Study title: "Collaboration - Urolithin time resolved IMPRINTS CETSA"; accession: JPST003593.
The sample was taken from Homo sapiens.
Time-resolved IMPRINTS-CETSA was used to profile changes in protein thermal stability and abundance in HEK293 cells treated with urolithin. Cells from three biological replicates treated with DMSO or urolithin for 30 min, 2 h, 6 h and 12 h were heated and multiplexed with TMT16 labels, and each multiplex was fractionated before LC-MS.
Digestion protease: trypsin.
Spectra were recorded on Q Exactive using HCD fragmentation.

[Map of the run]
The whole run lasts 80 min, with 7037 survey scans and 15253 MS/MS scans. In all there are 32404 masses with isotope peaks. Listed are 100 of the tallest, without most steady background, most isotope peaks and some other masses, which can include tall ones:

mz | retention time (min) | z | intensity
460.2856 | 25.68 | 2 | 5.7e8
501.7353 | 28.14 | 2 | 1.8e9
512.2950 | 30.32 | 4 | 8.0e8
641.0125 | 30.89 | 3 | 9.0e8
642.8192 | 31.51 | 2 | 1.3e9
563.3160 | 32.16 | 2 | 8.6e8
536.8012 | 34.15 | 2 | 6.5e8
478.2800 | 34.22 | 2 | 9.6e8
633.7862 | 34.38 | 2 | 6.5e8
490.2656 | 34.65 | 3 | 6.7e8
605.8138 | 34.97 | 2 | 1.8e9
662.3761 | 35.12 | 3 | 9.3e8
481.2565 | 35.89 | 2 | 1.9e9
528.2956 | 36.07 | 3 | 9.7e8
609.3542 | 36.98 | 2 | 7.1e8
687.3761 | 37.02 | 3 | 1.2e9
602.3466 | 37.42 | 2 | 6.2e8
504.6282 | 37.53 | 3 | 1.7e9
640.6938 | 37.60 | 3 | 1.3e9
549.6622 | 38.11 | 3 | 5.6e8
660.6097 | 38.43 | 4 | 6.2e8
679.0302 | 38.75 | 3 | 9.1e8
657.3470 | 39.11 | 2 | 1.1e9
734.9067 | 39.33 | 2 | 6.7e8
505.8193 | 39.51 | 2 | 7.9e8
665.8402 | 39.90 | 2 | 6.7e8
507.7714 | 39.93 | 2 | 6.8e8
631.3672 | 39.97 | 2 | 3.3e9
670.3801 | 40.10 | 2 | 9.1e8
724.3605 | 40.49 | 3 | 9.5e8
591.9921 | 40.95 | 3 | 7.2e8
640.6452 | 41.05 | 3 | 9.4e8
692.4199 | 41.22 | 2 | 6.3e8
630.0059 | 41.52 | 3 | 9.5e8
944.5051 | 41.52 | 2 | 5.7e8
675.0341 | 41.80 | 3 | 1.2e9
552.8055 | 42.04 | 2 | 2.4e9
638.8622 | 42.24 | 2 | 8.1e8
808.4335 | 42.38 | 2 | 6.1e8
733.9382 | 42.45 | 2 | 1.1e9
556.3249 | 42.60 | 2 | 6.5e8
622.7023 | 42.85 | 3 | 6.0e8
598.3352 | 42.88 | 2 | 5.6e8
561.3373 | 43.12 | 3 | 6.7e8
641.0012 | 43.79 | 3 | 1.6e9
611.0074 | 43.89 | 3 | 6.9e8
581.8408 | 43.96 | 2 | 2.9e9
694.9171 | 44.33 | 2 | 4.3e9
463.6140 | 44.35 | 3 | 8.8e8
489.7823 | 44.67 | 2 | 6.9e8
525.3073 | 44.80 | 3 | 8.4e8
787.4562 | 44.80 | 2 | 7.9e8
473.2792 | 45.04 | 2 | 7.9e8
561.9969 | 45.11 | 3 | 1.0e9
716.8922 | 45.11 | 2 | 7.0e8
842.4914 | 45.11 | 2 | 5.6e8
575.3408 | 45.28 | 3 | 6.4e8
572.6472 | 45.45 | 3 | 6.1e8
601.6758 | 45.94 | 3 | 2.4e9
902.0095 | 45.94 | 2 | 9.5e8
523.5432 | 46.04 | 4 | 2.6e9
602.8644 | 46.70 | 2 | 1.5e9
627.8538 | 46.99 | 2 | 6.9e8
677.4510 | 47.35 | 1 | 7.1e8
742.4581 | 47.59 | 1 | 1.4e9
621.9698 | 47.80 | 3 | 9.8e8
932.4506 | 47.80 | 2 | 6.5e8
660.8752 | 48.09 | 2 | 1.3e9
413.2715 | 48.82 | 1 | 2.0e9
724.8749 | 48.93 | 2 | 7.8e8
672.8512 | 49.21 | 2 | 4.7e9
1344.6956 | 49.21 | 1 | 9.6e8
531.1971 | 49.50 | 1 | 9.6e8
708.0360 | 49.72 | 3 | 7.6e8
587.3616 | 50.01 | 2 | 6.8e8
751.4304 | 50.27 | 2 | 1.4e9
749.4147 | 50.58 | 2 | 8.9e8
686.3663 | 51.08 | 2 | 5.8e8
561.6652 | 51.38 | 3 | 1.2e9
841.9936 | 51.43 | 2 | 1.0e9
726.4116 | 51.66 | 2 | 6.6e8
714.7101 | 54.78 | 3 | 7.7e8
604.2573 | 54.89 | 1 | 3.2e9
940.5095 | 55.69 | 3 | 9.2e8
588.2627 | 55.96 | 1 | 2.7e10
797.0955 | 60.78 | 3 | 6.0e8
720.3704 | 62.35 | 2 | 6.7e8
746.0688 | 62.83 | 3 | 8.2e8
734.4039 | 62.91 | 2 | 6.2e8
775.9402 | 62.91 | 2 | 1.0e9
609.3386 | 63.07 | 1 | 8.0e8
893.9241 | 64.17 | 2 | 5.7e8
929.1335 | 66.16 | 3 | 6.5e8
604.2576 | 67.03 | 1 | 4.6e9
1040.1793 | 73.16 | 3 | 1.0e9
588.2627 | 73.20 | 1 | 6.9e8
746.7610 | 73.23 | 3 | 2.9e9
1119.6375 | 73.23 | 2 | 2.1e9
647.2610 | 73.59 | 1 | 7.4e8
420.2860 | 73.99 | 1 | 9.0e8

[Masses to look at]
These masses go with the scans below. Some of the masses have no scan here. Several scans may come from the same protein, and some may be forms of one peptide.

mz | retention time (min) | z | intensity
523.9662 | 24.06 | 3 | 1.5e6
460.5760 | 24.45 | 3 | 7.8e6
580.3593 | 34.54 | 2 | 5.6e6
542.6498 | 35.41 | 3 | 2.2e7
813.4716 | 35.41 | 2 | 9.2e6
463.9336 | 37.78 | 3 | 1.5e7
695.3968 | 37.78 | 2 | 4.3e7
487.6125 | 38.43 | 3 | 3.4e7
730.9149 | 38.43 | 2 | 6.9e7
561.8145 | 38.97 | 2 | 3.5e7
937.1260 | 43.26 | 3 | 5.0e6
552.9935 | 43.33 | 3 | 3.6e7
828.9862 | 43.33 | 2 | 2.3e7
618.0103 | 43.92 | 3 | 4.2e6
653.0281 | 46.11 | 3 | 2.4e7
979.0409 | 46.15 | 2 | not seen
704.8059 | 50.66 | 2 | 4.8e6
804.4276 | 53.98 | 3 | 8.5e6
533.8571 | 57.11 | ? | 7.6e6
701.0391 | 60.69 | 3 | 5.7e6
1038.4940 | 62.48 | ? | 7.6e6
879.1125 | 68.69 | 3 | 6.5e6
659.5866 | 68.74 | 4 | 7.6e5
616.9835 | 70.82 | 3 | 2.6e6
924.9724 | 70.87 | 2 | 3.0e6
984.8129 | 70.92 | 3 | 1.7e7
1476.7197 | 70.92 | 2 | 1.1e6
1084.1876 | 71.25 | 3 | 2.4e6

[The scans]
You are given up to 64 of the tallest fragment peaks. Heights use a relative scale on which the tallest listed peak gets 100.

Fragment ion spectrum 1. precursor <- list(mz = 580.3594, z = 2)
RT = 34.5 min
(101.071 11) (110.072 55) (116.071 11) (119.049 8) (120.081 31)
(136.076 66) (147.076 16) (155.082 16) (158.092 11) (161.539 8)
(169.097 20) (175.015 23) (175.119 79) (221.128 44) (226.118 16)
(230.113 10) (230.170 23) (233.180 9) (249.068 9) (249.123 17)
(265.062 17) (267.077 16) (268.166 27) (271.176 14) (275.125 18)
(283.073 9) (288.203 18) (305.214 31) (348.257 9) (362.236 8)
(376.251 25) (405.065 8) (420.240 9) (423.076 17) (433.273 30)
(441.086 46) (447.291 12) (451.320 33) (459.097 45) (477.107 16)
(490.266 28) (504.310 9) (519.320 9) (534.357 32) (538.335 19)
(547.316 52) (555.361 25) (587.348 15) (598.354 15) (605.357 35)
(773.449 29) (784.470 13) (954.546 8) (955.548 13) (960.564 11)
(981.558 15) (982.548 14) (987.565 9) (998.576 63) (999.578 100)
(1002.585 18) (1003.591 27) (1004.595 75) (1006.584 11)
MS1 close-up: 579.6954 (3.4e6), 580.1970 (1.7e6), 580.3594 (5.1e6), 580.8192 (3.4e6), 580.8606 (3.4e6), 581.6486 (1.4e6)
Peak identities:
| m/z | ion |
|---|---|
| 175.119 | y1 +R |
| 288.203 | y2 +L |
| 555.361 | y5 +LPG |
| 784.470 | y7 +QT |
| 376.251 | b1 +[TMTpro]-A |
| 504.310 | b2 +Q |
| 605.357 | b3 +T |
| 158.092 | y1-NH3 |
| 271.176 | y2-NH3 |
| 538.335 | y5-NH3 |
| 587.348 | b3-H2O |
| 348.257 | a1 |
| 101.071 | immonium Q |
| 305.214 | intact tag |
Putative peptide: [TMTpro]-AQTLPGLR
Assignment confidence: 90%

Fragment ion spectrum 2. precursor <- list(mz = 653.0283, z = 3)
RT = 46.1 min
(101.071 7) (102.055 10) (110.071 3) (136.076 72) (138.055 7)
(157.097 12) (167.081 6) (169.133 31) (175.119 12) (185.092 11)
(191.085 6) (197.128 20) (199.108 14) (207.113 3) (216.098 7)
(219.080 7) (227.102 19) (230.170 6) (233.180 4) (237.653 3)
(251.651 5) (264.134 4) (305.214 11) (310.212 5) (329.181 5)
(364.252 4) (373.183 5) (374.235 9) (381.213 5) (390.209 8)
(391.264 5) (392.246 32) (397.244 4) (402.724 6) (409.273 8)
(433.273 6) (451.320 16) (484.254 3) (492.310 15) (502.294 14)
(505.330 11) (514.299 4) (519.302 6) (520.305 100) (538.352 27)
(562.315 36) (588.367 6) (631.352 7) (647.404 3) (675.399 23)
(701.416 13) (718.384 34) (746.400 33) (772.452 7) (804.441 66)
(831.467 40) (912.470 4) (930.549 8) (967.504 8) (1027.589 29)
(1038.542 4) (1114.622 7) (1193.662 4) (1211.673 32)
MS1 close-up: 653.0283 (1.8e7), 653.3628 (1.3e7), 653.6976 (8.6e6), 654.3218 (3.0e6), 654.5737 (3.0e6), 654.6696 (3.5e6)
Peak identities:
| m/z | ion |
|---|---|
| 175.119 | y1 +R |
| 390.209 | y3 +SQ |
| 631.352 | y5 +QL |
| 718.384 | y6 +S |
| 831.467 | y7 +L |
| 1027.589 | y9 +PV |
| 514.299 | y9++ |
| 1114.622 | y10 +S |
| 1211.673 | y11 +P |
| 392.246 | b1 +[TMTpro]-S |
| 520.305 | b2 +Q |
| 746.400 | b4 +PE |
| 373.183 | y3-NH3 |
| 1193.662 | y11-H2O |
| 502.294 | b2-H2O |
| 912.470 | b6-H2O |
| 364.252 | a1 |
| 492.310 | a2 |
| 157.097 | internal-PS-CO |
| 167.081 | internal-PS-H2O |
| 169.133 | internal-PV-CO |
| 185.092 | internal-PS |
| 197.128 | internal-PV |
| 199.108 | internal-PE-CO |
| 216.098 | internal-SQ |
| 227.102 | internal-PE |
| 310.212 | internal-PVL |
| 329.181 | internal-LSQ |
| 381.213 | internal-PSPV |
| 397.244 | internal-SPVL |
| 101.071 | immonium Q |
| 102.055 | immonium E |
| 305.214 | intact tag |
Putative peptide: [TMTpro]-SQPEPSPVLSQLSQR
Assignment confidence: 99%

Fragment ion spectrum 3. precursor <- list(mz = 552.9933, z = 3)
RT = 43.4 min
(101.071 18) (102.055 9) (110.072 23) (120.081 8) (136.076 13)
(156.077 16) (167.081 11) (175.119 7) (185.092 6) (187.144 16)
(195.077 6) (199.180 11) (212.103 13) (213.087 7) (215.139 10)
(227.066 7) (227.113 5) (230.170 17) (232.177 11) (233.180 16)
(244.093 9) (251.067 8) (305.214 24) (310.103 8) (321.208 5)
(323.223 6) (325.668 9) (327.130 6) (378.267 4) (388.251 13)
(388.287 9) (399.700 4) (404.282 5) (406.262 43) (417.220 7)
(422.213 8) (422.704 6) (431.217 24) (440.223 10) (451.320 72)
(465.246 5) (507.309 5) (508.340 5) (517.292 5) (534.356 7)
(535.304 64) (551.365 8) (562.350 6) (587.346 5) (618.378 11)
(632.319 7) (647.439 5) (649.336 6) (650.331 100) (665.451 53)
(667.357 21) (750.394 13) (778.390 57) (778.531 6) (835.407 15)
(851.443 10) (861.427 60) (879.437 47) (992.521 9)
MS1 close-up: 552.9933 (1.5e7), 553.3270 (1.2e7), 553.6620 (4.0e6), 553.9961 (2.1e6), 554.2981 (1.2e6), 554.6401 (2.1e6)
Peak identities:
| m/z | ion |
|---|---|
| 451.320 | y1 +K[TMTpro] |
| 665.451 | y3 +IT |
| 778.531 | y4 +L |
| 406.262 | b1 +[TMTpro]-T |
| 535.304 | b2 +E |
| 650.331 | b3 +D |
| 778.390 | b4 +Q |
| 879.437 | b5 +T |
| 992.521 | b6 +L |
| 534.356 | y2-H2O |
| 647.439 | y3-H2O |
| 517.292 | b2-H2O |
| 632.319 | b3-H2O |
| 861.427 | b5-H2O |
| 378.267 | a1 |
| 507.309 | a2 |
| 750.394 | a4 |
| 851.443 | a5 |
| 187.144 | internal-TL-CO |
| 215.139 | internal-TL |
| 244.093 | internal-DQ |
| 101.071 | immonium Q |
| 102.055 | immonium E |
| 305.214 | intact tag |
Putative peptide: [TMTpro]-TEDQTLITK[TMTpro]
Assignment confidence: 99%

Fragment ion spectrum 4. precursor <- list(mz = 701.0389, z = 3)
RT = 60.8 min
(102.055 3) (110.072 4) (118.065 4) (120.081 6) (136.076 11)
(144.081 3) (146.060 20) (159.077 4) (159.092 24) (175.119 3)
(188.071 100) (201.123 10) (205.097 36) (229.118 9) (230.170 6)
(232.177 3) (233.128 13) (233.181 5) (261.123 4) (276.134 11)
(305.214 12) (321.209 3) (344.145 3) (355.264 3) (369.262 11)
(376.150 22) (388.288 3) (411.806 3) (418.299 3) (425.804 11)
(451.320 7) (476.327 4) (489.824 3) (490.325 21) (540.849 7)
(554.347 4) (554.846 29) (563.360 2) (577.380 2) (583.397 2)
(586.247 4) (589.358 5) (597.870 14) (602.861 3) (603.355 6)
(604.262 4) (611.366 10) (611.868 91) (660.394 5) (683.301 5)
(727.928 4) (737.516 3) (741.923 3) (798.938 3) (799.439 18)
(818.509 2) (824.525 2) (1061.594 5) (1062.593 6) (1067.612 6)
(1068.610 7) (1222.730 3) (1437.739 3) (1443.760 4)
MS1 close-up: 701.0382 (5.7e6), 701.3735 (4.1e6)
Peak identities:
| m/z | ion |
|---|---|
| 205.097 | y1 +W |
| 276.134 | y2 +A |
| 737.516 | b1 +[TMTpro]-K[TMTpro] |
| 369.262 | b1++ |
| 425.804 | b2++ +L |
| 490.325 | b3++ +E |
| 554.846 | b4++ +E |
| 1222.730 | b5 +N |
| 611.868 | b5++ |
| 660.394 | b6++ +P |
| 741.923 | b7++ +Y |
| 799.439 | b8++ +D |
| 602.861 | b5-H2O++ |
| 603.355 | b5-NH3++ |
| 201.123 | internal-DL-CO |
| 229.118 | internal-DL |
| 233.128 | internal-PY-CO |
| 261.123 | internal-PY |
| 344.145 | internal-DLD |
| 376.150 | internal-PYD |
| 604.262 | internal-PYDLD |
| 102.055 | immonium E |
| 136.076 | immonium Y |
| 159.092 | immonium W |
| 305.214 | intact tag |
Putative peptide: [TMTpro]-K[TMTpro]LEENPYDLDAW
Assignment confidence: 99%

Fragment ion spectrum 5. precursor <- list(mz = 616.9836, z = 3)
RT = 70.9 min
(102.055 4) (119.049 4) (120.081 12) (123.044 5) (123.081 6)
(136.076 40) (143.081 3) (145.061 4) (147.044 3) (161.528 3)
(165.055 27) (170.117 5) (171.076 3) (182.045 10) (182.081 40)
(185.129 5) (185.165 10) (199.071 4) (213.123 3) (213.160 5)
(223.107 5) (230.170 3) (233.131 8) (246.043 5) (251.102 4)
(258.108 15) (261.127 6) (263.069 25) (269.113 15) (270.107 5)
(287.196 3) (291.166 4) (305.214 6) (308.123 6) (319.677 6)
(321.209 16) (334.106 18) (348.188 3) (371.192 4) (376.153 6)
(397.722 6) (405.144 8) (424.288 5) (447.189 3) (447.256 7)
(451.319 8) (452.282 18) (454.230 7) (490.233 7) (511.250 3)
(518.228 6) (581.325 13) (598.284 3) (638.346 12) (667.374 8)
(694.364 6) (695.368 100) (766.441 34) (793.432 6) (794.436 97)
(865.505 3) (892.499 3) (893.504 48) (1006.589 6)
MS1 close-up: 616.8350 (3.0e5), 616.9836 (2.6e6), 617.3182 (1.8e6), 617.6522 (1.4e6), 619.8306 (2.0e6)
Peak identities:
| m/z | ion |
|---|---|
| 182.081 | y1 +Y |
| 269.113 | y2 +S |
| 452.282 | b1 +[TMTpro]-F |
| 581.325 | b2 +E |
| 638.346 | b3 +G |
| 695.368 | b4 +G |
| 794.436 | b5 +V |
| 893.504 | b6 +V |
| 1006.589 | b7 +I |
| 251.102 | y2-H2O |
| 308.123 | y3-H2O |
| 424.288 | a1 |
| 667.374 | a4 |
| 766.441 | a5 |
| 865.505 | a6 |
| 143.081 | internal-AA |
| 145.061 | internal-GS |
| 185.129 | internal-IA |
| 185.165 | internal-VI-CO |
| 213.160 | internal-VI |
| 233.131 | internal-M[Oxidation]L-CO |
| 258.108 | internal-AAD |
| 261.127 | internal-M[Oxidation]L |
| 263.069 | internal-DM[Oxidation] |
| 334.106 | internal-ADM[Oxidation] |
| 371.192 | internal-IAAD |
| 376.153 | internal-DM[Oxidation]L |
| 405.144 | internal-AADM[Oxidation] |
| 447.189 | internal-ADM[Oxidation]L |
| 102.055 | immonium E |
| 120.081 | immonium F |
| 136.076 | immonium Y |
| 305.214 | intact tag |
Putative peptide: [TMTpro]-FEGGVVIAADM[Oxidation]LGSY
Assignment confidence: 99%

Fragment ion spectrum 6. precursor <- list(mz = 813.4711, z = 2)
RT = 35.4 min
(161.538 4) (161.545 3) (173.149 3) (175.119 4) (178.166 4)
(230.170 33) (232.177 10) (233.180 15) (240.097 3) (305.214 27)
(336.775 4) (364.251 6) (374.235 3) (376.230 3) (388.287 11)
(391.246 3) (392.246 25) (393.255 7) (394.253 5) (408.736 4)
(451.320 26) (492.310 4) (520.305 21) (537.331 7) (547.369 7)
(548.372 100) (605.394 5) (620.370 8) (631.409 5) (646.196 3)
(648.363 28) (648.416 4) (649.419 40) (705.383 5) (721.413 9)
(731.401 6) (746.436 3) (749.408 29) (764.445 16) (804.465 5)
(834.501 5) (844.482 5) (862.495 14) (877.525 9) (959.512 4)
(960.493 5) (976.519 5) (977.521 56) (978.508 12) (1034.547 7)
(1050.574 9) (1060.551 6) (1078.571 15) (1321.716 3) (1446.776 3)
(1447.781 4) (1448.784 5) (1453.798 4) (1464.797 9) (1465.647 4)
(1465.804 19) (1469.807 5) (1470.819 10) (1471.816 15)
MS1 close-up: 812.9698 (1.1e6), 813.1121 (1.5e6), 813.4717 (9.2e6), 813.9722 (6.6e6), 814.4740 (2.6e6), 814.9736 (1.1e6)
Peak identities:
| m/z | ion |
|---|---|
| 451.320 | y1 +K[TMTpro] |
| 548.372 | y2 +P |
| 649.419 | y3 +T |
| 764.445 | y4 +D |
| 877.525 | y5 +L |
| 392.246 | b1 +[TMTpro]-S |
| 520.305 | b2 +Q |
| 648.363 | b3 +Q |
| 749.408 | b4 +T |
| 862.495 | b5 +L |
| 977.521 | b6 +D |
| 1078.571 | b7 +T |
| 631.409 | y3-H2O |
| 746.436 | y4-H2O |
| 731.401 | b4-H2O |
| 844.482 | b5-H2O |
| 959.512 | b6-H2O |
| 960.493 | b6-NH3 |
| 1060.551 | b7-H2O |
| 364.251 | a1 |
| 492.310 | a2 |
| 620.370 | a3 |
| 721.413 | a4 |
| 834.501 | a5 |
| 1050.574 | a7 |
| 804.465 | precursor-H2O++ |
| 305.214 | intact tag |
Putative peptide: [TMTpro]-SQQTLDTPK[TMTpro]
Assignment confidence: 99%

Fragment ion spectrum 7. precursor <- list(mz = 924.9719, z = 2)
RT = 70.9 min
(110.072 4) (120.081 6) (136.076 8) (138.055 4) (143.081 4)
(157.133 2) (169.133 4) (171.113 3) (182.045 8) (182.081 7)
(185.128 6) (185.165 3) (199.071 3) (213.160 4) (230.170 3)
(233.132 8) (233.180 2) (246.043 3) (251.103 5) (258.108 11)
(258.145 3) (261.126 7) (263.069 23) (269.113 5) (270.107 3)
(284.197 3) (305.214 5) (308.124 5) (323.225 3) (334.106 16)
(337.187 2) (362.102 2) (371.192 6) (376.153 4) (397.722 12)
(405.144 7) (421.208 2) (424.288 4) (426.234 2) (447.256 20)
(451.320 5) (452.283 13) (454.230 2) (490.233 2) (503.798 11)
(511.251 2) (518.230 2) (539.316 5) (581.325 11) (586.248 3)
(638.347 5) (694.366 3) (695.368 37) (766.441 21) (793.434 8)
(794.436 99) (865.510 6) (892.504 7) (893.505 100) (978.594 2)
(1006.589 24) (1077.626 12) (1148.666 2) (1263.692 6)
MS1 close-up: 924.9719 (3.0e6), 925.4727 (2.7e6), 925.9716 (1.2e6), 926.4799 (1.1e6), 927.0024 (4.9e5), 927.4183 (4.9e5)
The same neutral mass as scan 5, at another charge and at about the same time. Recurring here: scan 5's b2, b3, b4, b5, b6, b7, y1 and y2.
Peak identities:
| m/z | ion |
|---|---|
| 182.081 | y1 +Y |
| 269.113 | y2 +S |
| 586.248 | y5 +M[Oxidation]LG |
| 452.283 | b1 +[TMTpro]-F |
| 581.325 | b2 +E |
| 638.347 | b3 +G |
| 695.368 | b4 +G |
| 794.436 | b5 +V |
| 893.505 | b6 +V |
| 1006.589 | b7 +I |
| 1077.626 | b8 +A |
| 1148.666 | b9 +A |
| 1263.692 | b10 +D |
| 251.103 | y2-H2O |
| 308.124 | y3-H2O |
| 421.208 | y4-H2O |
| 424.288 | a1 |
| 766.441 | a5 |
| 865.510 | a6 |
| 978.594 | a7 |
| 143.081 | internal-AA |
| 157.133 | internal-IA-CO |
| 171.113 | internal-LG |
| 185.128 | internal-IA |
| 185.165 | internal-VI-CO |
| 213.160 | internal-VI |
| 233.132 | internal-M[Oxidation]L-CO |
| 258.108 | internal-AAD |
| 258.145 | internal-LGS |
| 261.126 | internal-M[Oxidation]L |
| 263.069 | internal-DM[Oxidation] |
| 284.197 | internal-VIA |
| 334.106 | internal-ADM[Oxidation] |
| 371.192 | internal-IAAD |
| 376.153 | internal-DM[Oxidation]L |
| 405.144 | internal-AADM[Oxidation] |
| 120.081 | immonium F |
| 136.076 | immonium Y |
| 305.214 | intact tag |
Putative peptide: [TMTpro]-FEGGVVIAADM[Oxidation]LGSY
Assignment confidence: 99%

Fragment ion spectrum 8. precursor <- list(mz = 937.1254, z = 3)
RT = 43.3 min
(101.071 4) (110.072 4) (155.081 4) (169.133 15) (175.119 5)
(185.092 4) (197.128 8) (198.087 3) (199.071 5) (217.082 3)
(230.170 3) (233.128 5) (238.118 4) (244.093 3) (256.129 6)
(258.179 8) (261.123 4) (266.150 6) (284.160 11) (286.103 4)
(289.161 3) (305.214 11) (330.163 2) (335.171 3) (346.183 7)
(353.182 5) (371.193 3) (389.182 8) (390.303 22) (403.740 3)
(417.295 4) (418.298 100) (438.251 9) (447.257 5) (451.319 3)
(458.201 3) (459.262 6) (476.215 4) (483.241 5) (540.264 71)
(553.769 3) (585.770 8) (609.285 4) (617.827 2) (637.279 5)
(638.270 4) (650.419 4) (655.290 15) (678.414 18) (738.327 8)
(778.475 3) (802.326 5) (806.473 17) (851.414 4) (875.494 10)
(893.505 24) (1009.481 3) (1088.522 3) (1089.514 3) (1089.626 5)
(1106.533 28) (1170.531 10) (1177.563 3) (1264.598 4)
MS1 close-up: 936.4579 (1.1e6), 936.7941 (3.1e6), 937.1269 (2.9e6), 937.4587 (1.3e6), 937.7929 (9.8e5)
Peak identities:
| m/z | ion |
|---|---|
| 175.119 | y1 +R |
| 289.161 | y3 +GG |
| 346.183 | y4 +G |
| 483.241 | y5 +H |
| 540.264 | y6 +G |
| 655.290 | y7 +N[Deamidated] |
| 802.326 | y8 +M[Oxidation] |
| 1170.531 | y12 |
| 585.770 | y12++ |
| 418.298 | b1 +[TMTpro]-I |
| 678.414 | b3 +PY |
| 806.473 | b4 +Q |
| 893.505 | b5 +S |
| 1089.626 | b7 +PV |
| 638.270 | y7-NH3 |
| 738.327 | y8-CH4SO |
| 851.414 | y9-CH4SO |
| 1009.481 | y11-CH4SO |
| 1106.533 | y12-CH4SO |
| 553.769 | y12-CH4SO++ |
| 1177.563 | y13-CH4SO |
| 1264.598 | y14-CH4SO |
| 875.494 | b5-H2O |
| 390.303 | a1 |
| 650.419 | a3 |
| 778.475 | a4 |
| 155.081 | internal-PG |
| 169.133 | internal-PV-CO |
| 185.092 | internal-SP |
| 197.128 | internal-PV |
| 199.071 | internal-SE-H2O |
| 217.082 | internal-SE |
| 233.128 | internal-PY-CO |
| 238.118 | internal-SAP-H2O |
| 256.129 | internal-SAP |
| 261.123 | internal-PY |
| 266.150 | internal-SPV-H2O |
| 284.160 | internal-SPV |
| 371.193 | internal-SPVS |
| 389.182 | internal-PYQ |
| 476.215 | internal-PYQS |
| 101.071 | immonium Q |
| 110.072 | immonium H |
| 305.214 | intact tag |
Putative peptide: [TMTpro]-IPYQSPVSSSESAPGTIM[Oxidation]N[Deamidated]GHGGGR via the M+2 peak
Assignment confidence: 90%

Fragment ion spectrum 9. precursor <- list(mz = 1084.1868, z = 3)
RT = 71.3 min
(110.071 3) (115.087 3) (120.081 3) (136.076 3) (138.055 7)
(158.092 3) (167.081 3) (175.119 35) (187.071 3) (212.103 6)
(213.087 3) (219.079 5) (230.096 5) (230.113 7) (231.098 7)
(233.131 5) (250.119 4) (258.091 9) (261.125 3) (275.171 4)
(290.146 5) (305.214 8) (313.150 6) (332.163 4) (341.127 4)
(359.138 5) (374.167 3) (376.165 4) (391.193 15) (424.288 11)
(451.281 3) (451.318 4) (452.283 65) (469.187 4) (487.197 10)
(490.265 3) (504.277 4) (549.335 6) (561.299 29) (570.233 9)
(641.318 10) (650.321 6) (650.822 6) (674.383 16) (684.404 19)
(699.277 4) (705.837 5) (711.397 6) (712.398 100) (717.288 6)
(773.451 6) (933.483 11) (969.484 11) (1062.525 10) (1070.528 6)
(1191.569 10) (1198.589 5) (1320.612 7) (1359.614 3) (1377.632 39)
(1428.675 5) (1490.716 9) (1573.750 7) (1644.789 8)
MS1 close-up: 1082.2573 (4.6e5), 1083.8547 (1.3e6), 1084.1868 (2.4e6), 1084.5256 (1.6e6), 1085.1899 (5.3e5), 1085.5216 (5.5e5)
Peak identities:
| m/z | ion |
|---|---|
| 175.119 | y1 +R |
| 290.146 | y2 +D |
| 391.193 | y3 +T |
| 504.277 | y4 +L |
| 561.299 | y5 +G |
| 674.383 | y6 +L |
| 773.451 | y7 +V |
| 933.483 | y8 +C[Carbamidomethyl] |
| 1062.525 | y9 +E |
| 1191.569 | y10 +E |
| 1320.612 | y11 +E |
| 1377.632 | y12 +G |
| 1490.716 | y13 +I |
| 452.283 | b1 +[TMTpro]-F |
| 549.335 | b2 +P |
| 712.398 | b3 +Y |
| 969.484 | b5 +PC[Carbamidomethyl] |
| 1070.528 | b6 +T |
| 1198.589 | b7 +Q |
| 1428.675 | b9 +TE |
| 158.092 | y1-NH3 |
| 374.167 | y3-NH3 |
| 1359.614 | y12-H2O |
| 1573.750 | y14-CH4SO |
| 1644.789 | y15-CH4SO |
| 424.288 | a1 |
| 684.404 | a3 |
| 187.071 | internal-GE |
| 212.103 | internal-TQ-H2O |
| 213.087 | internal-TE-H2O |
| 219.079 | internal-AM[Oxidation] |
| 230.096 | internal-PC[Carbamidomethyl]-CO |
| 230.113 | internal-TQ |
| 231.098 | internal-TE |
| 258.091 | internal-PC[Carbamidomethyl] |
| 261.125 | internal-PY |
| 332.163 | internal-LAM[Oxidation] |
| 341.127 | internal-PC[Carbamidomethyl]T-H2O |
| 359.138 | internal-PC[Carbamidomethyl]T |
| 487.197 | internal-PC[Carbamidomethyl]TQ |
| 717.288 | internal-PC[Carbamidomethyl]TQTE |
| 120.081 | immonium F |
| 136.076 | immonium Y |
| 305.214 | intact tag |
Putative peptide: [TMTpro]-FPYPC[Carbamidomethyl]TQTELAM[Oxidation]IGEEEC[Carbamidomethyl]VLGLTDR via the M+1 peak
Assignment confidence: 99%

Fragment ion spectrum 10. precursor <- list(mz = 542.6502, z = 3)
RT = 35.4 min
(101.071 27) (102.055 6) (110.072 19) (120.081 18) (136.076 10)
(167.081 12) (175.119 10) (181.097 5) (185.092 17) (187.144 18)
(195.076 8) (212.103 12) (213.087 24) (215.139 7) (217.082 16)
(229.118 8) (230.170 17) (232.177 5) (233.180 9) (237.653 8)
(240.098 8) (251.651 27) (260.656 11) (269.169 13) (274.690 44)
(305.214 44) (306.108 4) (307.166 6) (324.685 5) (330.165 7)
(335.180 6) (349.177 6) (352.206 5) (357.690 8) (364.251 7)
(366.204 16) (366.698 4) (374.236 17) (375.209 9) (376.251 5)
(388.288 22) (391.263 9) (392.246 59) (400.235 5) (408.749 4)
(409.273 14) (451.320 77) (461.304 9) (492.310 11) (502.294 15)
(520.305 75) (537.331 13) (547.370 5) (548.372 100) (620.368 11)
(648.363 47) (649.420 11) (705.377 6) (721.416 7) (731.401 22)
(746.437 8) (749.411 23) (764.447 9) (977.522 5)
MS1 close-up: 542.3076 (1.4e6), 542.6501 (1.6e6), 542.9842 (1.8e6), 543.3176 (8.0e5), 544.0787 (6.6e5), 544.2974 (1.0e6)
Same neutral mass as scan 6, at another charge and at about the same time. The peaks in common include that scan's b2, b3, b4, b6, y1, y2, y3 and y4.
Peak identities:
| m/z | ion |
|---|---|
| 451.320 | y1 +K[TMTpro] |
| 548.372 | y2 +P |
| 274.690 | y2++ |
| 649.420 | y3 +T |
| 764.447 | y4 +D |
| 392.246 | b1 +[TMTpro]-S |
| 520.305 | b2 +Q |
| 648.363 | b3 +Q |
| 749.411 | b4 +T |
| 977.522 | b6 +LD |
| 746.437 | y4-H2O |
| 502.294 | b2-H2O |
| 731.401 | b4-H2O |
| 364.251 | a1 |
| 492.310 | a2 |
| 620.368 | a3 |
| 721.416 | a4 |
| 187.144 | internal-TL-CO |
| 215.139 | internal-TL |
| 217.082 | internal-DT |
| 229.118 | internal-LD |
| 330.165 | internal-TLD |
| 101.071 | immonium Q |
| 305.214 | intact tag |
Putative peptide: [TMTpro]-SQQTLDTPK[TMTpro]
Assignment confidence: 99%

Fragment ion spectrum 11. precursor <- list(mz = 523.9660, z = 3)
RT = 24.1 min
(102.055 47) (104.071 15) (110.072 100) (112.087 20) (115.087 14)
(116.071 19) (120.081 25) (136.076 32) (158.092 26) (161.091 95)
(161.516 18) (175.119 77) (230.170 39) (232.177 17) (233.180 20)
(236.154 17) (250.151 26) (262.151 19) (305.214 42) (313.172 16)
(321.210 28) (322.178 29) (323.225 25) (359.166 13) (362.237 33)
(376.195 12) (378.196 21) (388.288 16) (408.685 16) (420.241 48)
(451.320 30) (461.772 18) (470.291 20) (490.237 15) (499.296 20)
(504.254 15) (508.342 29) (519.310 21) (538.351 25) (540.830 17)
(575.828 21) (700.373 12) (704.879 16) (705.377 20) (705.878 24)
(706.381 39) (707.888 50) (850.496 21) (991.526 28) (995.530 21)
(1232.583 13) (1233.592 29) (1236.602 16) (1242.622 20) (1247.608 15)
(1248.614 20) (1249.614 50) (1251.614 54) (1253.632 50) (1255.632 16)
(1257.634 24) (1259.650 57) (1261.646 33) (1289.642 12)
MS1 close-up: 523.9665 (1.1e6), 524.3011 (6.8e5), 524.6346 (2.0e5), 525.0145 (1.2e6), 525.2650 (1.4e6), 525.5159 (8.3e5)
Peak identities:
| m/z | ion |
|---|---|
| 175.119 | y1 +R |
| 262.151 | y2 +S |
| 376.195 | y3 +N |
| 490.237 | y4 +N |
| 461.772 | y5++ +K[TMTpro] |
| 575.828 | y7++ +VE |
| 420.241 | b1 +[TMTpro]-D |
| 519.310 | b2 +V |
| 540.830 | b4++ +EK[TMTpro] |
| 158.092 | y1-NH3 |
| 359.166 | y3-NH3 |
| 102.055 | immonium E |
| 112.087 | immonium R-NH3 |
| 305.214 | intact tag |
Putative peptide: [TMTpro]-DVEK[TMTpro]NNSR
Assignment confidence: 99%

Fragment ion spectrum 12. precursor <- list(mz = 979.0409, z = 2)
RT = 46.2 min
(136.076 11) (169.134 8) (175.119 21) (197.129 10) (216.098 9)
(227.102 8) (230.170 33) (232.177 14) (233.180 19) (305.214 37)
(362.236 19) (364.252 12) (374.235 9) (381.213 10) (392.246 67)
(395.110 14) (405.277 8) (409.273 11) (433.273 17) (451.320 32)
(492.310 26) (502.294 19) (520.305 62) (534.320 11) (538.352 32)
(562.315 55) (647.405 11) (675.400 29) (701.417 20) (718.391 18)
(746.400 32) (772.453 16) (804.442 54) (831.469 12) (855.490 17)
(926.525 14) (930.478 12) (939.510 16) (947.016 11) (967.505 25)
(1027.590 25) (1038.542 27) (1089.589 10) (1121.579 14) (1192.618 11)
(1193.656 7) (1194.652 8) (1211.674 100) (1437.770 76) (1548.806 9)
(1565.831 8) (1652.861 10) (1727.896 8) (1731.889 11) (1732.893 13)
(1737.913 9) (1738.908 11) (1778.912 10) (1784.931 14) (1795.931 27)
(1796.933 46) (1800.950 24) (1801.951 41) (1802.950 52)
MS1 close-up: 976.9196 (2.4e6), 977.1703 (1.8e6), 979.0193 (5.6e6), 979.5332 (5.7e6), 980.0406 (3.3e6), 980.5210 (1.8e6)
Same neutral mass as scan 2, in a different charge state and at about the same time. Recurring here: scan 2's b1, b2, b4, y1, y7, y9 and y11.
Peak identities:
| m/z | ion |
|---|---|
| 175.119 | y1 +R |
| 831.469 | y7 |
| 1027.590 | y9 +PV |
| 1211.674 | y11 +PS |
| 1437.770 | y13 +PE |
| 1565.831 | y14 +Q |
| 392.246 | b1 +[TMTpro]-S |
| 520.305 | b2 +Q |
| 746.400 | b4 +PE |
| 930.478 | b6 +PS |
| 1193.656 | y11-H2O |
| 1194.652 | y11-NH3 |
| 1548.806 | y14-NH3 |
| 502.294 | b2-H2O |
| 364.252 | a1 |
| 492.310 | a2 |
| 381.213 | internal-PSPV |
| 305.214 | intact tag |
Putative peptide: [TMTpro]-SQPEPSPVLSQLSQR
Assignment confidence: 99%

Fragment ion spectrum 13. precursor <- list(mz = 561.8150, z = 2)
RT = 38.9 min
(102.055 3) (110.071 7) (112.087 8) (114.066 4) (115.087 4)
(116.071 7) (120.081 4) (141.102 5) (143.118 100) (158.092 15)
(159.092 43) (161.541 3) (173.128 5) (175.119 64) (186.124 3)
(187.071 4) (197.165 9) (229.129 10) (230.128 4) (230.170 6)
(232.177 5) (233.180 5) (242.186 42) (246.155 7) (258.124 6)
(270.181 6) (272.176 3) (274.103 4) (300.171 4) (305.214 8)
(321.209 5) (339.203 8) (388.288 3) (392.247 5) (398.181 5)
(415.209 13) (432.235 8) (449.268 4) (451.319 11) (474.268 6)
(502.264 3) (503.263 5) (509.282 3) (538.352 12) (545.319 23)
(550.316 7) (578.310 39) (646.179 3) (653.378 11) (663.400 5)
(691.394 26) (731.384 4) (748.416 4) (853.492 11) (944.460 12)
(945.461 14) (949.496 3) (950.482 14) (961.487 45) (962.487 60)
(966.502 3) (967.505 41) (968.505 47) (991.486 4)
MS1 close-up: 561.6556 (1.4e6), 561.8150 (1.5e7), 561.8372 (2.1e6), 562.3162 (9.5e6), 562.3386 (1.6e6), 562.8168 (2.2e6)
Peak identities:
| m/z | ion |
|---|---|
| 175.119 | y1 +R |
| 246.155 | y2 +A |
| 432.235 | y3 +W |
| 545.319 | y4 +I |
| 731.384 | y6 +GE |
| 392.247 | b1 +[TMTpro]-S |
| 449.268 | b2 +G |
| 578.310 | b3 +E |
| 691.394 | b4 +I |
| 158.092 | y1-NH3 |
| 229.129 | y2-NH3 |
| 415.209 | y3-NH3 |
| 550.316 | a3 |
| 663.400 | a4 |
| 102.055 | immonium E |
| 112.087 | immonium R-NH3 |
| 159.092 | immonium W |
| 305.214 | intact tag |
Putative peptide: [TMTpro]-SGEIWAR
Assignment confidence: 99%

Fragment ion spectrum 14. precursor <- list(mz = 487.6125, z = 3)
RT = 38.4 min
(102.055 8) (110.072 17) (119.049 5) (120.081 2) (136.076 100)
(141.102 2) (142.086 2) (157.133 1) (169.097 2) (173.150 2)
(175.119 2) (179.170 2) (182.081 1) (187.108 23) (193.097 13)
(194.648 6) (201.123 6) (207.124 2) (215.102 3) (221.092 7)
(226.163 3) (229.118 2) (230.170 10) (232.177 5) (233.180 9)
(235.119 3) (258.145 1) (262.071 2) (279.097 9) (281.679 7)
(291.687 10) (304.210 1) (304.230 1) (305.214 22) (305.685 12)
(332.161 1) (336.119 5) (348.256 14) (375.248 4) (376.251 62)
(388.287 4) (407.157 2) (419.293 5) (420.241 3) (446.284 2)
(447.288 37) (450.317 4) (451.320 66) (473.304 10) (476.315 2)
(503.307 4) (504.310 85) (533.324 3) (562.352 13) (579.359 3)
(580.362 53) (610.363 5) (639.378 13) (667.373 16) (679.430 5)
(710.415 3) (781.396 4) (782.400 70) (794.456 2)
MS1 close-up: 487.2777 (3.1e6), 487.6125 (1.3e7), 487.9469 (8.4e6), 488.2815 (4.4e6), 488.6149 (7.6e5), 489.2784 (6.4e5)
Peak identities:
| m/z | ion |
|---|---|
| 451.320 | y1 +K[TMTpro] |
| 226.163 | y1++ |
| 580.362 | y2 +E |
| 679.430 | y3 +V |
| 794.456 | y4 +D |
| 376.251 | b1 +[TMTpro]-A |
| 447.288 | b2 +A |
| 504.310 | b3 +G |
| 667.373 | b4 +Y |
| 782.400 | b5 +D |
| 562.352 | y2-H2O |
| 281.679 | y2-H2O++ |
| 348.256 | a1 |
| 419.293 | a2 |
| 476.315 | a3 |
| 639.378 | a4 |
| 187.108 | internal-DV-CO |
| 193.097 | internal-GY-CO |
| 201.123 | internal-VE-CO |
| 215.102 | internal-DV |
| 221.092 | internal-GY |
| 229.118 | internal-VE |
| 279.097 | internal-YD |
| 336.119 | internal-GYD |
| 407.157 | internal-AGYD |
| 102.055 | immonium E |
| 136.076 | immonium Y |
| 305.214 | intact tag |
Putative peptide: [TMTpro]-AAGYDVEK[TMTpro]
Assignment confidence: 99%

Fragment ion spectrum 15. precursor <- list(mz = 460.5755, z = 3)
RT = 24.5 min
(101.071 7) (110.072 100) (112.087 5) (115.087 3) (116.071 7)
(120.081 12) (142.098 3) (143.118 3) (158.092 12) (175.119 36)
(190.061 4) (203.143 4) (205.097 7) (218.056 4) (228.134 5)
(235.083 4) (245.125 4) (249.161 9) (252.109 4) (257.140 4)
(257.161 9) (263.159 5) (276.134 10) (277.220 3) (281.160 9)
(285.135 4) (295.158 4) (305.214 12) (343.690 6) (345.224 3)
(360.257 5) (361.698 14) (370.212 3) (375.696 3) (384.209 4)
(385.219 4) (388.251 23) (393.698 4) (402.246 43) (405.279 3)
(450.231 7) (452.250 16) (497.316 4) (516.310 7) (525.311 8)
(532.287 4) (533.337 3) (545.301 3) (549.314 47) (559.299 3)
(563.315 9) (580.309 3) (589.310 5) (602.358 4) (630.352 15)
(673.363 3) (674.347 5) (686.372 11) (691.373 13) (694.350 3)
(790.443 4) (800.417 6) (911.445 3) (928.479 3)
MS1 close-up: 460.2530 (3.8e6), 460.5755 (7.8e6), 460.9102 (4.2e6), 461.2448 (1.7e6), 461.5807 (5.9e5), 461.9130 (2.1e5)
Peak identities:
| m/z | ion |
|---|---|
| 175.119 | y1 +R |
| 345.224 | y3 +AV |
| 402.246 | y4 +G |
| 549.314 | y5 +F |
| 686.372 | y6 +H |
| 343.690 | y6++ |
| 800.417 | y7 +N |
| 928.479 | y8 +Q |
| 452.250 | b1 +[TMTpro]-M[Oxidation] |
| 580.309 | b2 +Q |
| 694.350 | b3 +N |
| 158.092 | y1-NH3 |
| 257.161 | y2-NH3 |
| 385.219 | y4-NH3 |
| 532.287 | y5-NH3 |
| 911.445 | y8-NH3 |
| 516.310 | b2-CH4SO |
| 630.352 | b3-CH4SO |
| 205.097 | internal-FG |
| 228.134 | internal-GAV |
| 252.109 | internal-NH |
| 257.140 | internal-HF-CO |
| 276.134 | internal-FGA |
| 285.135 | internal-HF |
| 101.071 | immonium Q |
| 110.072 | immonium H |
| 112.087 | immonium R-NH3 |
| 120.081 | immonium F |
| 305.214 | intact tag |
Putative peptide: [TMTpro]-M[Oxidation]QNHFGAVR
Assignment confidence: 99%
Probably mixed in: [TMTpro]-M[Oxidation]HVQLSTSR (3+), giving y4 450.231, y5 563.315, b2 589.310, y6 691.373, y7 790.443

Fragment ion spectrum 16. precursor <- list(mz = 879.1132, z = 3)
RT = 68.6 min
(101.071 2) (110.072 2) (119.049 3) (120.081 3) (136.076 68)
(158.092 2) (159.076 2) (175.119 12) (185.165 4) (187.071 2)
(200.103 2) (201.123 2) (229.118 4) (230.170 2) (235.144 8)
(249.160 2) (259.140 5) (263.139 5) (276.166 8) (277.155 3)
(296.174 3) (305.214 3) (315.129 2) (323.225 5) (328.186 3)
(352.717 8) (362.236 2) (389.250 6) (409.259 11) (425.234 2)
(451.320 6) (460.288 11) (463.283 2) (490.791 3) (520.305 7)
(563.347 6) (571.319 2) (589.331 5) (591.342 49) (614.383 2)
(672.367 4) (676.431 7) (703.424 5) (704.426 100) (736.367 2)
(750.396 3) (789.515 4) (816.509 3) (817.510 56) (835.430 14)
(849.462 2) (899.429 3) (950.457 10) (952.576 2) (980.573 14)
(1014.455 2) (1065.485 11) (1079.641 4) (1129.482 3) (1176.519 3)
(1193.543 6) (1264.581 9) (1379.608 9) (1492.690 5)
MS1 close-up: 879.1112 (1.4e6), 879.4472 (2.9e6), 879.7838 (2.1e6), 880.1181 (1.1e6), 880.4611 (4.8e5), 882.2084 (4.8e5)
Peak identities:
| m/z | ion |
|---|---|
| 175.119 | y1 +R |
| 276.166 | y2 +T |
| 389.250 | y3 +L |
| 460.288 | y4 +A |
| 589.331 | y5 +E |
| 736.367 | y6 +M[Oxidation] |
| 899.429 | y7 +Y |
| 1014.455 | y8 +D |
| 1129.482 | y9 +D |
| 362.236 | b1 +[TMTpro]-G |
| 463.283 | b2 +T |
| 520.305 | b3 +G |
| 591.342 | b4 +A |
| 704.426 | b5 +L |
| 817.510 | b6 +I |
| 980.573 | b7 +Y |
| 1079.641 | b8 +V |
| 158.092 | y1-NH3 |
| 259.140 | y2-NH3 |
| 571.319 | y5-H2O |
| 672.367 | y6-CH4SO |
| 835.430 | y7-CH4SO |
| 950.457 | y8-CH4SO |
| 1065.485 | y9-CH4SO |
| 1193.543 | y10-CH4SO |
| 1264.581 | y11-CH4SO |
| 1379.608 | y12-CH4SO |
| 1492.690 | y13-CH4SO |
| 563.347 | a4 |
| 676.431 | a5 |
| 789.515 | a6 |
| 952.576 | a7 |
| 159.076 | internal-TG |
| 187.071 | internal-DA |
| 200.103 | internal-AQ |
| 201.123 | internal-ID-CO |
| 229.118 | internal-ID |
| 235.144 | internal-YV-CO |
| 249.160 | internal-IY-CO |
| 263.139 | internal-YV |
| 277.155 | internal-IY |
| 315.129 | internal-DAQ |
| 328.186 | internal-VID |
| 101.071 | immonium Q |
| 136.076 | immonium Y |
| 305.214 | intact tag |
Putative peptide: [TMTpro]-GTGALIYVIDAQDDYM[Oxidation]EALTR
Assignment confidence: 99%

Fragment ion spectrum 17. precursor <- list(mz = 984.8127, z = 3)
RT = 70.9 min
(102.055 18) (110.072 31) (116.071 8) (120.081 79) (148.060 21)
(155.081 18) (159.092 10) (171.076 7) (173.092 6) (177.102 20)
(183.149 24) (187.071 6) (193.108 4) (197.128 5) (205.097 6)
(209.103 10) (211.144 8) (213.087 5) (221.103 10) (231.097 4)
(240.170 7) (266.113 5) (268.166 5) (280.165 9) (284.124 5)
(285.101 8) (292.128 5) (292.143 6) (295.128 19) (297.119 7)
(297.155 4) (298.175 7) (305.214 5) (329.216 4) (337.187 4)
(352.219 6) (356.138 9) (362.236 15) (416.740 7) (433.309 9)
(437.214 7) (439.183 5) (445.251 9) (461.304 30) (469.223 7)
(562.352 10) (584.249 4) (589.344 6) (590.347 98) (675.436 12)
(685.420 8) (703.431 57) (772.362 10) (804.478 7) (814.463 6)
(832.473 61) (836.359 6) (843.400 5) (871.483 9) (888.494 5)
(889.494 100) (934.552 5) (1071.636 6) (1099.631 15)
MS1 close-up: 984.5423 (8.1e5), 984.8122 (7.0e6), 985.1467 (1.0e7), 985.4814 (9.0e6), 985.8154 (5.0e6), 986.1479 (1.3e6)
Peak identities:
| m/z | ion |
|---|---|
| 148.060 | y1 +E |
| 295.128 | y2 +F |
| 439.183 | y4 +SG |
| 836.359 | y7 +HM[Oxidation]I |
| 362.236 | b1 +[TMTpro]-G |
| 461.304 | b2 +V |
| 590.347 | b3 +E |
| 703.431 | b4 +I |
| 832.473 | b5 +E |
| 889.494 | b6 +G |
| 1099.631 | b8 +PL |
| 772.362 | y7-CH4SO |
| 843.400 | y8-CH4SO |
| 685.420 | b4-H2O |
| 814.463 | b5-H2O |
| 871.483 | b6-H2O |
| 433.309 | a2 |
| 562.352 | a3 |
| 675.436 | a4 |
| 804.478 | a5 |
| 1071.636 | a8 |
| 155.081 | internal-GP |
| 177.102 | internal-GF-CO |
| 183.149 | internal-PL-CO |
| 187.071 | internal-EG |
| 205.097 | internal-GF |
| 209.103 | internal-AH |
| 211.144 | internal-PL |
| 213.087 | internal-TE-H2O |
| 231.097 | internal-TE |
| 266.113 | internal-EGP-H2O |
| 268.166 | internal-GPL |
| 280.165 | internal-PLS-H2O |
| 284.124 | internal-EGP |
| 285.101 | internal-HM[Oxidation] |
| 292.128 | internal-SGF |
| 298.175 | internal-PLS |
| 356.138 | internal-AHM[Oxidation] |
| 437.214 | internal-DIAH |
| 469.223 | internal-IAHM[Oxidation] |
| 102.055 | immonium E |
| 110.072 | immonium H |
| 120.081 | immonium F |
| 159.092 | immonium W |
| 305.214 | intact tag |
Putative peptide: [TMTpro]-GVEIEGPLSTETNWDIAHM[Oxidation]ISGFE
Assignment confidence: 90%

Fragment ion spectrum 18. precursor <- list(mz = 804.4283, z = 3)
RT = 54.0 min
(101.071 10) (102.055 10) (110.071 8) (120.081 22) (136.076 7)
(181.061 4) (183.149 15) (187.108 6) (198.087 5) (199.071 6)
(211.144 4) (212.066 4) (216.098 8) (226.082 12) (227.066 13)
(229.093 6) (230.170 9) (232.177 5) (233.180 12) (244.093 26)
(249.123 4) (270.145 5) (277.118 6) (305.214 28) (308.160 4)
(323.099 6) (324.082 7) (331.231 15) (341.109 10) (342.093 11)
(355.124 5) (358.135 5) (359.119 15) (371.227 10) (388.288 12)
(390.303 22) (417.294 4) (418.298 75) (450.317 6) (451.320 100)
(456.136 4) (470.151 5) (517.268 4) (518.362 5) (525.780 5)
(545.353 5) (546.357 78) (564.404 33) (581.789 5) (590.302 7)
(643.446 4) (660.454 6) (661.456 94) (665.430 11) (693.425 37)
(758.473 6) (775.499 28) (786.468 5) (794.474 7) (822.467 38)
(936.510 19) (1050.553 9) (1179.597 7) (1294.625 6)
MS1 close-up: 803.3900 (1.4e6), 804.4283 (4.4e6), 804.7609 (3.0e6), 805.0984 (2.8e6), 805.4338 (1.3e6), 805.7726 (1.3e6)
Peak identities:
| m/z | ion |
|---|---|
| 451.320 | y1 +K[TMTpro] |
| 564.404 | y2 +L |
| 661.456 | y3 +P |
| 331.231 | y3++ |
| 775.499 | y4 +N |
| 418.298 | b1 +[TMTpro]-I |
| 546.357 | b2 +Q |
| 693.425 | b3 +F |
| 822.467 | b4 +E |
| 936.510 | b5 +N |
| 1050.553 | b6 +N |
| 1179.597 | b7 +E |
| 1294.625 | b8 +D |
| 643.446 | y3-H2O |
| 758.473 | y4-NH3 |
| 390.303 | a1 |
| 518.362 | a2 |
| 665.430 | a3 |
| 794.474 | a4 |
| 183.149 | internal-PL-CO |
| 211.144 | internal-PL |
| 216.098 | internal-EN-CO |
| 226.082 | internal-EN-H2O |
| 229.093 | internal-NN |
| 244.093 | internal-EN |
| 249.123 | internal-FE-CO |
| 277.118 | internal-FE |
| 341.109 | internal-NED-H2O |
| 358.135 | internal-ENN |
| 359.119 | internal-NED |
| 101.071 | immonium Q |
| 102.055 | immonium E |
| 120.081 | immonium F |
| 305.214 | intact tag |
Putative peptide: [TMTpro]-IQFENNEDQDVNPLK[TMTpro]
Assignment confidence: 99%

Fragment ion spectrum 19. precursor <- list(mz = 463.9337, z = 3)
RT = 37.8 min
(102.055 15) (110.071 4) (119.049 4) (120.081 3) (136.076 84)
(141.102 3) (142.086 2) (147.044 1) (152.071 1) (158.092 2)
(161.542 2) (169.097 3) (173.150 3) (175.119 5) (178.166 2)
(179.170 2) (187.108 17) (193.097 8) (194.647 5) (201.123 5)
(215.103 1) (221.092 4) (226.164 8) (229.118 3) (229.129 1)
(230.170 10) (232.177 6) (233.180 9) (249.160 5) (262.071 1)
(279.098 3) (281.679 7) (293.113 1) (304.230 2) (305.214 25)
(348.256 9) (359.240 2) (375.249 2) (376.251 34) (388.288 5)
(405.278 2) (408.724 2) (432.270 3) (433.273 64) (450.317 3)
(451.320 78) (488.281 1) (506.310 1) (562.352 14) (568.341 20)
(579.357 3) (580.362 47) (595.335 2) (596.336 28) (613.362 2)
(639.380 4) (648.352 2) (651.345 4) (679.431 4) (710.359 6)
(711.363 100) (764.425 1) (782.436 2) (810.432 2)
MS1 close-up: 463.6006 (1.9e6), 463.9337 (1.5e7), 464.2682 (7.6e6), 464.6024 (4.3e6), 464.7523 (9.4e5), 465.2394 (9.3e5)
Against scan 14, the neutral mass is about 71.04 Da lighter. The peaks in common include that scan's b1, y1, y1++, y2 and y3. Moved by the same mass: scan 14's b3 to 433.273 (b2 here), b4 to 596.336 (b3 here), b5 to 711.363 (b4 here).
Peak identities:
| m/z | ion |
|---|---|
| 451.320 | y1 +K[TMTpro] |
| 226.164 | y1++ |
| 580.362 | y2 +E |
| 679.431 | y3 +V |
| 376.251 | b1 +[TMTpro]-A |
| 433.273 | b2 +G |
| 596.336 | b3 +Y |
| 711.363 | b4 +D |
| 810.432 | b5 +V |
| 562.352 | y2-H2O |
| 281.679 | y2-H2O++ |
| 348.256 | a1 |
| 405.278 | a2 |
| 568.341 | a3 |
| 782.436 | a5 |
| 187.108 | internal-DV-CO |
| 193.097 | internal-GY-CO |
| 201.123 | internal-VE-CO |
| 215.103 | internal-DV |
| 221.092 | internal-GY |
| 229.118 | internal-VE |
| 279.098 | internal-YD |
| 102.055 | immonium E |
| 136.076 | immonium Y |
| 305.214 | intact tag |
Putative peptide: [TMTpro]-AGYDVEK[TMTpro]
Assignment confidence: 99%

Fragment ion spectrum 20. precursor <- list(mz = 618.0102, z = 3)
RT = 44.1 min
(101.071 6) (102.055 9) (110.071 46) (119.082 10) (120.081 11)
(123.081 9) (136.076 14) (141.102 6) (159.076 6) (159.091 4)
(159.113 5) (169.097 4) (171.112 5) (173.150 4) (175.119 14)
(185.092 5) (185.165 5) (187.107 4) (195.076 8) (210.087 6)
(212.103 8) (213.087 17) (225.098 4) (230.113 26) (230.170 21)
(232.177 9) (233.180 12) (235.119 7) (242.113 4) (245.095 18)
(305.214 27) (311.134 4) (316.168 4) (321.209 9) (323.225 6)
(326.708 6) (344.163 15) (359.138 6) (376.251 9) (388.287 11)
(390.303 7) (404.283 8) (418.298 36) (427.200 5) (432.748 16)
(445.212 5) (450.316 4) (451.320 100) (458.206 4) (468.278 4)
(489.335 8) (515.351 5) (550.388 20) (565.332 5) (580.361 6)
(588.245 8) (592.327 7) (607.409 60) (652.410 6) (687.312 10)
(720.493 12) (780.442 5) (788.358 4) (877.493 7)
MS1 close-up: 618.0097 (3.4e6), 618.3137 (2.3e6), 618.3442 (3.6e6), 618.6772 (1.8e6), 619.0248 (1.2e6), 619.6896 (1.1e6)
Peak identities:
| m/z | ion |
|---|---|
| 451.320 | y1 +K[TMTpro] |
| 550.388 | y2 +V |
| 607.409 | y3 +G |
| 720.493 | y4 +L |
| 230.113 | b2 +TQ |
| 588.245 | b5 +NPM[Oxidation] |
| 687.312 | b6 +V |
| 788.358 | b7 +T |
| 212.103 | b2-H2O |
| 213.087 | b2-NH3 |
| 344.163 | internal-PM[Oxidation]V |
| 359.138 | internal-NPM[Oxidation] |
| 445.212 | internal-PM[Oxidation]VT |
| 458.206 | internal-NPM[Oxidation]V |
| 101.071 | immonium Q |
| 305.214 | intact tag |
Putative peptide: TQNPM[Oxidation]VTGTSVLGVK[TMTpro]
Assignment confidence: 99%

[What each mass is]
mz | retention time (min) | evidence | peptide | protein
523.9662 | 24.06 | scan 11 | [TMTpro]-DVEK[TMTpro]NNSR | H1-4 (or a close relative)
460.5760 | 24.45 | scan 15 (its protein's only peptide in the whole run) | [TMTpro]-M[Oxidation]QNHFGAVR | NUP54 (rests on one peptide)
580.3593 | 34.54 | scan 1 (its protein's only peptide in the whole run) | [TMTpro]-AQTLPGLR | NIBAN3 (rests on one peptide)
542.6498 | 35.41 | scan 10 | [TMTpro]-SQQTLDTPK[TMTpro] | UBAP2
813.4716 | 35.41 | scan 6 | [TMTpro]-SQQTLDTPK[TMTpro] | UBAP2
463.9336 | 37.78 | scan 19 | [TMTpro]-AGYDVEK[TMTpro] | H1-4 (or a close relative)
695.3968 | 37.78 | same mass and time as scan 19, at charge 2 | [TMTpro]-AGYDVEK[TMTpro] | H1-4 (or a close relative)
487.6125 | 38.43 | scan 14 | [TMTpro]-AAGYDVEK[TMTpro] | H1-4 (or a close relative)
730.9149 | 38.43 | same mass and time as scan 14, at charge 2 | [TMTpro]-AAGYDVEK[TMTpro] | H1-4 (or a close relative)
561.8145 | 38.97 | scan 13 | [TMTpro]-SGEIWAR | CSTF3
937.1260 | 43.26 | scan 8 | [TMTpro]-IPYQSPVSSSESAPGTIM[Oxidation]N[Deamidated]GHGGGR via the M+2 peak | UBAP2
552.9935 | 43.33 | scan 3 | [TMTpro]-TEDQTLITK[TMTpro] | CSTF3
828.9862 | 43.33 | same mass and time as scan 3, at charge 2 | [TMTpro]-TEDQTLITK[TMTpro] | CSTF3
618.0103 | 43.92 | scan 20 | TQNPM[Oxidation]VTGTSVLGVK[TMTpro] | PSMB4
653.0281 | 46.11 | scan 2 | [TMTpro]-SQPEPSPVLSQLSQR | UBAP2
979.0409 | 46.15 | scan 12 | [TMTpro]-SQPEPSPVLSQLSQR | UBAP2
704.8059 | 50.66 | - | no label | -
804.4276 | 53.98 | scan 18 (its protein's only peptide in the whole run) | [TMTpro]-IQFENNEDQDVNPLK[TMTpro] | ELP1 (rests on one peptide)
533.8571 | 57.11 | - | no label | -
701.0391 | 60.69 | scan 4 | [TMTpro]-K[TMTpro]LEENPYDLDAW | CSTF3
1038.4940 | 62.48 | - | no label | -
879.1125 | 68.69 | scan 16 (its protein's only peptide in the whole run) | [TMTpro]-GTGALIYVIDAQDDYM[Oxidation]EALTR | RRAGC (rests on one peptide)
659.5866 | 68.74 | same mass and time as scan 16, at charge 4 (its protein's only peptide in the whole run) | [TMTpro]-GTGALIYVIDAQDDYM[Oxidation]EALTR | RRAGC (rests on one peptide)
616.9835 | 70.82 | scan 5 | [TMTpro]-FEGGVVIAADM[Oxidation]LGSY | PSMB4
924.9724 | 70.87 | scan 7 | [TMTpro]-FEGGVVIAADM[Oxidation]LGSY | PSMB4
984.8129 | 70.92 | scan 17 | [TMTpro]-GVEIEGPLSTETNWDIAHM[Oxidation]ISGFE | PSMB4
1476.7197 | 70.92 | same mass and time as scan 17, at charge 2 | [TMTpro]-GVEIEGPLSTETNWDIAHM[Oxidation]ISGFE | PSMB4
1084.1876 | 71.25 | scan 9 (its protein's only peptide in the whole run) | [TMTpro]-FPYPC[Carbamidomethyl]TQTELAM[Oxidation]IGEEEC[Carbamidomethyl]VLGLTDR via the M+1 peak | ELP1 (rests on one peptide)

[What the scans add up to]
- Scans 2, 6, 8, 10 and 12: 3 peptides of Ubiquitin-associated protein 2 (UBAP2, Q5T6F2). These scans cover residues 427-441 and 626-659 of its 1119 residues.
- Scans 3, 4 and 13: 3 peptides of Cleavage stimulation factor subunit 3 (CSTF3, Q12996). These scans cover residues 24-35, 266-274 and 481-487 of its 717 residues.
- Scans 5, 7, 17 and 20: 3 peptides of Proteasome subunit beta type-4 (PSMB4, P28070). These scans cover residues 46-75 and 241-264 of its 264 residues.
- Scans 9 and 18: 2 peptides of Elongator complex protein 1 (ELP1, O95163). These scans cover residues 488-502 and 603-627 of its 1332 residues.
- Scans 11, 14 and 19: 3 peptides of Histone H1.4 (H1-4, P10412). These scans cover residues 68-79 of its 219 residues. Each could also come from a close relative.